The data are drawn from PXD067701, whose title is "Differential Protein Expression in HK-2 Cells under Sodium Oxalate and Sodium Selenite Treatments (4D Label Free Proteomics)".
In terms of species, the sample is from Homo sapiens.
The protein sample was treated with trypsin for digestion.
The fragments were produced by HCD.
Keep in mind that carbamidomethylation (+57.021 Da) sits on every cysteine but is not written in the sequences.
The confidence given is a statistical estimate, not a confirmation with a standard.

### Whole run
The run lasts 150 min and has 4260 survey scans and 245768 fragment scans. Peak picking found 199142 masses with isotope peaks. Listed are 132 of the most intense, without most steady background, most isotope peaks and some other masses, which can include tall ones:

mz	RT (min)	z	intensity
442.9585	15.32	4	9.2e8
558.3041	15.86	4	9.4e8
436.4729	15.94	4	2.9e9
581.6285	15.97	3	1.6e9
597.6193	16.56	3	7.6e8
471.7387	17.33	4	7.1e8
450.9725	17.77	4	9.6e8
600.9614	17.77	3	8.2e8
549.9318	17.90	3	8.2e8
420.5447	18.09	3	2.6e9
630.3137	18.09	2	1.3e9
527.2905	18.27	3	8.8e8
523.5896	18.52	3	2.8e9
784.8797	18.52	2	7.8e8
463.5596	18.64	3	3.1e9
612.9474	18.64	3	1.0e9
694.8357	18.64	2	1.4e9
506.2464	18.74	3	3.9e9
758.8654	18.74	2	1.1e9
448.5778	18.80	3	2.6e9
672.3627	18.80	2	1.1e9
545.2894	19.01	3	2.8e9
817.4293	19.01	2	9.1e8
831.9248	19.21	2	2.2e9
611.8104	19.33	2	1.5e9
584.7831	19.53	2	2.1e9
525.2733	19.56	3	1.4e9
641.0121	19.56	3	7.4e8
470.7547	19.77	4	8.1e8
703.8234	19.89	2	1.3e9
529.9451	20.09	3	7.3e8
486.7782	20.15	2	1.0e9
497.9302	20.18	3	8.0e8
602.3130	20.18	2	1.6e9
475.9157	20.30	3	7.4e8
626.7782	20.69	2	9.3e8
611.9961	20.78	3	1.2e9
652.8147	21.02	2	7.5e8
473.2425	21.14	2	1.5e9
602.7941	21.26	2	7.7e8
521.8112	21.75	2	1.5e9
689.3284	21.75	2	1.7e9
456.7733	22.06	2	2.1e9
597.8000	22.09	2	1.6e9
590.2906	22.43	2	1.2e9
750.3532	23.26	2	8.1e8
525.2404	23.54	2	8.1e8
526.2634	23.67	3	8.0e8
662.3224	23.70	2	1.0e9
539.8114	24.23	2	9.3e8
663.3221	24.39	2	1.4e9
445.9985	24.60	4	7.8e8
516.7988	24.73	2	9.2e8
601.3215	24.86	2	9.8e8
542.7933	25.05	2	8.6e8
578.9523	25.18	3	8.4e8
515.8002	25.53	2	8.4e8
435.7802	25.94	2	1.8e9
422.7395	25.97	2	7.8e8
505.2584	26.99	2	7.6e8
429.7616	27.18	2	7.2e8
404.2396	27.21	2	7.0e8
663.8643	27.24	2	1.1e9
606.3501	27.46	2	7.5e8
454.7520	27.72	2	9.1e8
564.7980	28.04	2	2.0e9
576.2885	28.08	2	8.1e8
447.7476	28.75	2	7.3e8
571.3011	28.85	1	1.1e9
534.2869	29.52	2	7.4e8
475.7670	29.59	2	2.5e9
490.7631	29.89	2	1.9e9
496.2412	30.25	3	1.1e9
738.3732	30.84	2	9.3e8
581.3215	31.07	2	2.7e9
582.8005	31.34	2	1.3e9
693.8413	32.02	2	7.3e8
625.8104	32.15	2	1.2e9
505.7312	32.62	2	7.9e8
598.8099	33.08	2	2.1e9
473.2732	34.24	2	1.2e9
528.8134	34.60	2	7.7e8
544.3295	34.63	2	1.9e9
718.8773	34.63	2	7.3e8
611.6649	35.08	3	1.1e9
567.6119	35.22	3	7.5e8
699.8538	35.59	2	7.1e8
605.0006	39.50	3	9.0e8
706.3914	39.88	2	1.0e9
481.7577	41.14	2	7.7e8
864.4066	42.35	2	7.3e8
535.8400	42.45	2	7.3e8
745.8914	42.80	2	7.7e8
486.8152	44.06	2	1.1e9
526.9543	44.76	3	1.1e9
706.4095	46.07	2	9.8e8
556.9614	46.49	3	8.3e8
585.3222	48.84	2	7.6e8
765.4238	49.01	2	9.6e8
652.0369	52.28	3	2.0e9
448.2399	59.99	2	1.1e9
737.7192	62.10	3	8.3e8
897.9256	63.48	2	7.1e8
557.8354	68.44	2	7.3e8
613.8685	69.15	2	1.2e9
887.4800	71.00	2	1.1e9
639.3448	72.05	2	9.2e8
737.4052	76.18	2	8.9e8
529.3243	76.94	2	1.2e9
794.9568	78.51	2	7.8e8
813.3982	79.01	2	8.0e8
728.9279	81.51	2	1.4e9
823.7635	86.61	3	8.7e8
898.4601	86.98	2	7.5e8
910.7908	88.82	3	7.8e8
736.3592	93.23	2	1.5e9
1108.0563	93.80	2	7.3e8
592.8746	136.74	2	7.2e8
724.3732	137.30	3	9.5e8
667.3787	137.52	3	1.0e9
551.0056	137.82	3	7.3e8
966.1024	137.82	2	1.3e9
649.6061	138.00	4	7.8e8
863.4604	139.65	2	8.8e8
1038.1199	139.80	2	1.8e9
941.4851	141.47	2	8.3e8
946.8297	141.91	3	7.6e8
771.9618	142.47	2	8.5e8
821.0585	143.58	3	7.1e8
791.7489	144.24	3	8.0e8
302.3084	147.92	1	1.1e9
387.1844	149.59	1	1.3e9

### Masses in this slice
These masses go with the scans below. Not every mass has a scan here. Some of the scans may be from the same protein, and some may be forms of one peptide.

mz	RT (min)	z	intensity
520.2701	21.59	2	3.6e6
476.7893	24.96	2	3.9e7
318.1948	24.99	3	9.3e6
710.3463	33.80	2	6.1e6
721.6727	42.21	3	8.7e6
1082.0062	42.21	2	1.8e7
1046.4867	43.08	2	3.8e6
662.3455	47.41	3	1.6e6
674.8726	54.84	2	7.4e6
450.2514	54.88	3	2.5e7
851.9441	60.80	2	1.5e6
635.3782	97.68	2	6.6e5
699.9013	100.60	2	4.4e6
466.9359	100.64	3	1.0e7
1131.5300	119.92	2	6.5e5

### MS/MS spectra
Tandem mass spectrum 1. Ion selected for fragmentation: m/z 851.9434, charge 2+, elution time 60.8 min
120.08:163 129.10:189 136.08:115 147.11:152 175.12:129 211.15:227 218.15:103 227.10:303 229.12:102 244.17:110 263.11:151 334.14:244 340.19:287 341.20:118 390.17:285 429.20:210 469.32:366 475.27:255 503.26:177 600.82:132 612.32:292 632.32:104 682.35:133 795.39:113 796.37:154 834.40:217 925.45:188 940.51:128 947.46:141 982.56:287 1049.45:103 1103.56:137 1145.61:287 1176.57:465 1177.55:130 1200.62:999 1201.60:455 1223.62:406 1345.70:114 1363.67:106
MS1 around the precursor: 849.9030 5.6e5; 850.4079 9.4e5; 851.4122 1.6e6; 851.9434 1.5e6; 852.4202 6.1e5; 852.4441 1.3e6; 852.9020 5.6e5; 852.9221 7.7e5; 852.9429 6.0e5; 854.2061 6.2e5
Call: LPEYPGVLSDVQEEK
Probability: 99%
Could also be: none close
Ion assignments: 1200.62 is y11 | 340.19 is b3 | 390.17 is int. PEY | 211.15 is b2 | 834.40 is y7 | 129.10 is y1-H2O | 503.26 is b4 | 147.11 is y1 | 947.46 is y8 | 1103.56 is y10 | 682.35 is y12++ | 600.82 is y11++ | 136.08 is Y immonium | 1345.70 is y12-H2O | 795.39 is y14++ | 1363.67 is y12 | 632.32 is y5

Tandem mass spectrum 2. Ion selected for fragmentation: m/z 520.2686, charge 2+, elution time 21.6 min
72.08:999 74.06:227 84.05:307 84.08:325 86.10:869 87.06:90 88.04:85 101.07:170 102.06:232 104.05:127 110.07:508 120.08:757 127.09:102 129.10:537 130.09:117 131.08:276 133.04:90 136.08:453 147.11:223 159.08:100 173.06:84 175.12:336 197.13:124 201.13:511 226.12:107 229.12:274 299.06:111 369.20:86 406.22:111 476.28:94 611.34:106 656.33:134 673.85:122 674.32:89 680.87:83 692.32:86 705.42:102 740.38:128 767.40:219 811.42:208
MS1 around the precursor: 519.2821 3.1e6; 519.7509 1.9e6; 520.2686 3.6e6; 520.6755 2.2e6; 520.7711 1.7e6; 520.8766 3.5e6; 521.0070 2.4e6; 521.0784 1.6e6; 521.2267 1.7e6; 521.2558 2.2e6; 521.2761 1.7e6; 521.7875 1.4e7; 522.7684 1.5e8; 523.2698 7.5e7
Call: DLAEELGHR
Probability: 80%
Could also be: anything else (20%)
Ion assignments: 86.10 is L/I immonium | 201.13 is a2 | 110.07 is H immonium | 175.12 is y1 | 84.05 is E-H2O immonium | 229.12 is b2 | 102.06 is E immonium | 811.42 is y7 | 740.38 is y6 | 611.34 is y5 | 369.20 is y3 | 88.04 is a1

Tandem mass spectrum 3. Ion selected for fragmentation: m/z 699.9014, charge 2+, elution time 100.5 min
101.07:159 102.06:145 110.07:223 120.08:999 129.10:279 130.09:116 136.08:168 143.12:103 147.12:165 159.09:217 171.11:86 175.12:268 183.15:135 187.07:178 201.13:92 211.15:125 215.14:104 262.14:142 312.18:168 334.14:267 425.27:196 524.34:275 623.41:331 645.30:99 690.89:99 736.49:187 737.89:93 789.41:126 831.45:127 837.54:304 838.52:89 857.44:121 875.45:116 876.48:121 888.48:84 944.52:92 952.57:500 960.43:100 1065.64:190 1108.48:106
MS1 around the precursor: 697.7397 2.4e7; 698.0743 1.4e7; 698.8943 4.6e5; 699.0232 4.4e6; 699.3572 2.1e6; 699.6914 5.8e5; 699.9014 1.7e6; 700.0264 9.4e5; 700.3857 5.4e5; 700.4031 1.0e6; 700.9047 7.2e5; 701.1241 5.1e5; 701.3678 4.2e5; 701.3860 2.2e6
Call: EGFLDTLVVLHR
Probability: 99%
Could also be: none close
Ion assignments: 120.08 is F immonium | 952.57 is y8 | 623.41 is y5 | 837.54 is y7 | 524.34 is y4 | 175.12 is y1 | 334.14 is b3 | 110.07 is H immonium | 425.27 is y3 | 1065.64 is y9 | 736.49 is y6 | 187.07 is b2 | 312.18 is y2 | 102.06 is a1 | 857.44 is b8-H2O | 875.45 is b8 | 215.14 is int. TL | 690.89 is precursor-H2O++ | 645.30 is b6-H2O

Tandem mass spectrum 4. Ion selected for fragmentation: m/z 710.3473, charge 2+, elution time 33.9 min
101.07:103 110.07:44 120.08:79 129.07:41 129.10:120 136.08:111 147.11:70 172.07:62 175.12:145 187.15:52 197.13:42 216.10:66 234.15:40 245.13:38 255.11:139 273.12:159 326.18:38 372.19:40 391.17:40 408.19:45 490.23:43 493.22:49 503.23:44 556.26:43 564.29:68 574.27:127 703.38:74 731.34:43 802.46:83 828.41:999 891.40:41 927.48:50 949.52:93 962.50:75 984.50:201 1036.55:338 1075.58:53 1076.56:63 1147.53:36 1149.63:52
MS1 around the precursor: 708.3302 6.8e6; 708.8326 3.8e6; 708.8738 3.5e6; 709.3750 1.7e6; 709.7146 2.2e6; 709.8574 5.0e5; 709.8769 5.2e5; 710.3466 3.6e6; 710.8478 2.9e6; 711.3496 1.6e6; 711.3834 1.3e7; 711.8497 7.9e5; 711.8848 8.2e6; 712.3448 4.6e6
Call: GASGYGVPGPTWDR
Probability: 99%
Could also be: none close
Ion assignments: 828.41 is y7 | 984.50 is y9 | 273.12 is b4 | 175.12 is y1 | 255.11 is b4-H2O | 574.27 is b7-H2O | 136.08 is Y immonium | 101.07 is a2 | 216.10 is b3 | 927.48 is y8 | 731.34 is y6 | 197.13 is int. VP | 129.07 is b2

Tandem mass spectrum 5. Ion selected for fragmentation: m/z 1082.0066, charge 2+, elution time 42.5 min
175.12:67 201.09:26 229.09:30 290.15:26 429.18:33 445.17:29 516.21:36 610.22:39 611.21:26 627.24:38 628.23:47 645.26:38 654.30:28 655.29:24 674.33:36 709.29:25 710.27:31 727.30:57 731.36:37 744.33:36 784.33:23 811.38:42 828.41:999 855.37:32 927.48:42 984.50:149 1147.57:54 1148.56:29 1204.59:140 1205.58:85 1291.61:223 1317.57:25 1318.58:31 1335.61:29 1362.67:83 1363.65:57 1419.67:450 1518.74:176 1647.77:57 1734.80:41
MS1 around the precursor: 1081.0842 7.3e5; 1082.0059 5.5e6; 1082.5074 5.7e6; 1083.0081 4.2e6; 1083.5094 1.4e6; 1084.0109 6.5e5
Compared with scan 4, this peptide measures about 743.32 Da heavier. The peaks in common include that scan's y1, y6, y7, y8 and y9.
Call: AENNSEVGASGYGVPGPTWDR
Probability: 99%
Could also be: none close
Ion assignments: 828.41 is y7 | 1419.67 is y14 | 1291.61 is y12 | 1518.74 is y15 | 984.50 is y9 | 1204.59 is y11 | 1362.67 is y13 | 175.12 is y1 | 727.30 is b7-NH3 | 1147.57 is y10 | 628.23 is b6-NH3 | 927.48 is y8 | 811.38 is y7-NH3 | 645.26 is b6 | 627.24 is b6-H2O | 731.36 is y6 | 674.33 is y5 | 516.21 is b5 | 744.33 is b7 | 429.18 is b4 | 855.37 is b9-NH3 | 1318.58 is b14-NH3 | 229.09 is int. NN | 445.17 is int. ENNS | 1335.61 is b14 | 654.30 is int. PGPTWD | 201.09 is b2 | 290.15 is y2 | 1317.57 is b14-H2O

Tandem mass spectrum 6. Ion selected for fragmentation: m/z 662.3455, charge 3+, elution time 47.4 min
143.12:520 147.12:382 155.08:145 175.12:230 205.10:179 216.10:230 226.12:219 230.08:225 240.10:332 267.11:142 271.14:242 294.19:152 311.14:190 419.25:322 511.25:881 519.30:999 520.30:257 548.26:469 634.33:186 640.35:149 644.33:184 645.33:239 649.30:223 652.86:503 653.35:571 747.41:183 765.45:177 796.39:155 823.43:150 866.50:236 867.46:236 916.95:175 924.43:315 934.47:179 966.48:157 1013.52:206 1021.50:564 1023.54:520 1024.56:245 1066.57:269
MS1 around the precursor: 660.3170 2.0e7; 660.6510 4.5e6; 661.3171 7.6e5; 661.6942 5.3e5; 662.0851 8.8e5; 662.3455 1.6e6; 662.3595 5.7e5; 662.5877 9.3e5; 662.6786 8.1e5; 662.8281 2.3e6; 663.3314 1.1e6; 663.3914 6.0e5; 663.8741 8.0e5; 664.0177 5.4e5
Call: AAQIGAHTLSGACLDPGAFK
Probability: 90%
Could also be: none close
Ion assignments: 519.30 is y5 | 147.12 is y1 | 271.14 is b3 | 634.33 is y6 | 747.41 is y7 | 294.19 is y2

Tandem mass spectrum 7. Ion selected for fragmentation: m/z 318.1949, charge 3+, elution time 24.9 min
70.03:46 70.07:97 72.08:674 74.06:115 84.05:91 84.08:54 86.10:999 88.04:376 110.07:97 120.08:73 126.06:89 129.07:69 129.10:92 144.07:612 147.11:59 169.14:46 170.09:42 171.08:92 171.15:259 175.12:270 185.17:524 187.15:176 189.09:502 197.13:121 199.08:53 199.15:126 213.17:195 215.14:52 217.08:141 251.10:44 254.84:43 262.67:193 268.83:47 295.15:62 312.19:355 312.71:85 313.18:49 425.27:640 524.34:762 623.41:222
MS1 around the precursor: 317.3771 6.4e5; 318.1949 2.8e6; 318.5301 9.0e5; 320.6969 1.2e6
Relative to scan 3, the neutral mass is about 446.23 Da lighter. Shared peaks include scan 3's y1, y3, y4 and y5.
Call: DTLVVLHR
Probability: 99%
Could also be: none close
Ion assignments: 86.10 is L/I immonium | 524.34 is y4 | 72.08 is V immonium | 425.27 is y3 | 189.09 is a2 | 88.04 is a1 | 312.19 is precursor-H2O+++ | 175.12 is y1 | 171.15 is int. VV-CO | 623.41 is y5 | 262.67 is y4++ | 187.15 is int. TL-CO | 217.08 is b2 | 199.15 is int. VV | 197.13 is int. TL-H2O | 74.06 is T immonium | 110.07 is H immonium | 295.15 is y2-NH3 | 199.08 is b2-H2O | 215.14 is int. TL

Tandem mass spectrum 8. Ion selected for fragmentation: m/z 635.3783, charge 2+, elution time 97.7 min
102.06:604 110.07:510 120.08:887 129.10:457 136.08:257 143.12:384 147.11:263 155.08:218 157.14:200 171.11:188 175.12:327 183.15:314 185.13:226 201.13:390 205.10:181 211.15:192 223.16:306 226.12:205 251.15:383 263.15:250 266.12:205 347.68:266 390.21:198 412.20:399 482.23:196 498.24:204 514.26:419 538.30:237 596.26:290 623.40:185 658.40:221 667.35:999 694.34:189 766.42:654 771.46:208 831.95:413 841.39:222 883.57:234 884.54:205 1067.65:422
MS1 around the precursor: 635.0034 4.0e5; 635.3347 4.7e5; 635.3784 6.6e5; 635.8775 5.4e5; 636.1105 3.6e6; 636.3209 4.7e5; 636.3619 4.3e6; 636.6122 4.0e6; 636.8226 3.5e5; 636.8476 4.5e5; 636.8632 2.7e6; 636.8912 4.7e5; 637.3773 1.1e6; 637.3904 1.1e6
Call: no confident match

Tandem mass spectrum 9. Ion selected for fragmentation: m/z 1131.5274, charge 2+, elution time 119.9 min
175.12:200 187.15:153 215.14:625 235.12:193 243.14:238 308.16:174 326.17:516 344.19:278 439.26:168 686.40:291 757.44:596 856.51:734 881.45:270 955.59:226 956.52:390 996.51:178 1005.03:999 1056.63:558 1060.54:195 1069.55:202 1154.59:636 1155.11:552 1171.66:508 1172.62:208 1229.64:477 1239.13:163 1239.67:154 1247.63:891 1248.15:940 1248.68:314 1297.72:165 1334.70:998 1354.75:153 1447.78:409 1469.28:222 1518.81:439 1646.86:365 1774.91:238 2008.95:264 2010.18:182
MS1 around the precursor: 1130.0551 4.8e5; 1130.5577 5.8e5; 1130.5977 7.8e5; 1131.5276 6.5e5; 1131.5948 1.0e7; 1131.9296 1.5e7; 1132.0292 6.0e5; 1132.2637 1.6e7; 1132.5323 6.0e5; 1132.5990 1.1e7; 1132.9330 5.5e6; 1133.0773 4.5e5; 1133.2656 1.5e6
Call: [Acetyl]-MEPAAGSSMEPSADWLATAAAR
Probability: 60%
Could also be: AQVAFECDEDKDEREAPPR (10%); anything else (30%)
More than one peptide fits the precursor and some of the fragments.
Ion assignments for the first candidate: 1229.64 is y12 | 175.12 is y1

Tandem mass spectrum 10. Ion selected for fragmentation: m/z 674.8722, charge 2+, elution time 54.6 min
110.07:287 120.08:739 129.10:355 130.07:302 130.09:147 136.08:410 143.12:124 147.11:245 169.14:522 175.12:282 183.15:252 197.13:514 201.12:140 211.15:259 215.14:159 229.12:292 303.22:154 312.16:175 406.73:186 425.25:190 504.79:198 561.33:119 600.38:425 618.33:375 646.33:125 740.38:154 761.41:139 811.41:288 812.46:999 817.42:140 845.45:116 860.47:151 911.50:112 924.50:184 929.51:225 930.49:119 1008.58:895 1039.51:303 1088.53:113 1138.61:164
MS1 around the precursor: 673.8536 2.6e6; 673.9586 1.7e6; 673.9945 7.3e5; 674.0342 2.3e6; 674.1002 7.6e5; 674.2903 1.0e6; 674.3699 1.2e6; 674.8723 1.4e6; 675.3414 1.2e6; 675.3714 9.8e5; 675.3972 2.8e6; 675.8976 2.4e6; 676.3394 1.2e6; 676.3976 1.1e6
Call: LPVDLAEELGHR
Probability: 99%
Could also be: none close
Ion assignments: 618.33 is y11++ | 1039.51 is y9 | 811.41 is y7 | 110.07 is H immonium | 175.12 is y1 | 211.15 is b2 | 183.15 is a2 | 425.25 is b4 | 924.50 is y8 | 312.16 is int. PVD | 1138.61 is y10 | 740.38 is y6

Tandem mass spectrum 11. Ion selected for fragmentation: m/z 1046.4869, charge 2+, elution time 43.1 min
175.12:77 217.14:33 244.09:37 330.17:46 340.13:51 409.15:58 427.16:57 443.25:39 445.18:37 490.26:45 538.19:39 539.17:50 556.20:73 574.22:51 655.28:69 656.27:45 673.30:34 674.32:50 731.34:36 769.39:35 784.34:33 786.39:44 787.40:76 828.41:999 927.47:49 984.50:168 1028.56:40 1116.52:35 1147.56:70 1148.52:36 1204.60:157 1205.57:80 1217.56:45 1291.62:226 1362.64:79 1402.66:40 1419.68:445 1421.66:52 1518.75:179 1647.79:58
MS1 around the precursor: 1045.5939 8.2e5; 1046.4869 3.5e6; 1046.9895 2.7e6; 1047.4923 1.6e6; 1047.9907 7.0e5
Relative to scan 5, the neutral mass is about 71.04 Da lighter. Shared peaks include scan 5's y8, y9, y10, y11, y12, y13, y14 and y15. Shifted by that mass: scan 5's b5 to 445.18 (b4 here), b6 to 574.22 (b5 here).
Call: ENNSEVGASGYGVPGPTWDR
Probability: 99%
Could also be: none close
Ion assignments: 828.41 is y7 | 1419.68 is y14 | 1291.62 is y12 | 1518.75 is y15 | 984.50 is y9 | 1204.60 is y11 | 1362.64 is y13 | 175.12 is y1 | 556.20 is b5-H2O | 1147.56 is y10 | 655.28 is b6-H2O | 1647.79 is y16 | 427.16 is b4-H2O | 574.22 is b5 | 340.13 is b3-H2O | 674.32 is y5 | 927.47 is y8 | 1402.66 is y14-NH3 | 445.18 is b4 | 244.09 is b2 | 731.34 is y6

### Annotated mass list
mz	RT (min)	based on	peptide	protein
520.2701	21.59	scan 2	DLAEELGHR (uncertain)	CDKN2A, if the peptide is right
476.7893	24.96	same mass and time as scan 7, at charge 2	DTLVVLHR	CDKN2A (or a close relative)
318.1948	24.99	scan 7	DTLVVLHR	CDKN2A (or a close relative)
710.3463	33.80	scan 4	GASGYGVPGPTWDR	DHX9
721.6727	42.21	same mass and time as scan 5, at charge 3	AENNSEVGASGYGVPGPTWDR	DHX9
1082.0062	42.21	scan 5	AENNSEVGASGYGVPGPTWDR	DHX9
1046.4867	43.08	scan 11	ENNSEVGASGYGVPGPTWDR	DHX9
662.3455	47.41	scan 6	AAQIGAHTLSGACLDPGAFK	ETFDH
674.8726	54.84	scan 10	LPVDLAEELGHR	CDKN2A
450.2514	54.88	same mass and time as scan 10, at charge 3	LPVDLAEELGHR	CDKN2A
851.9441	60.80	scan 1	LPEYPGVLSDVQEEK	DHFR
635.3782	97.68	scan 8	not assigned	-
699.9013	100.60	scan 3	EGFLDTLVVLHR	CDKN2A (or a close relative)
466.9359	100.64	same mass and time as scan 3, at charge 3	EGFLDTLVVLHR	CDKN2A (or a close relative)
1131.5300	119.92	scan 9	[Acetyl]-MEPAAGSSMEPSADWLATAAAR (uncertain)	CDKN2A, if the peptide is right

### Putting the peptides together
- Scans 3, 7 and 10: 3 peptides of Cyclin-dependent kinase inhibitor 2A (CDKN2A, P42771). These scans cover residues 88-99 and 113-124 of its 156 residues. 2 of the peptides could also come from a close relative. Scans 2 and 9 may belong here too.
- Scans 4, 5 and 11: 3 peptides of ATP-dependent RNA helicase A (DHX9, Q08211). These scans cover residues 121-141 of its 1270 residues.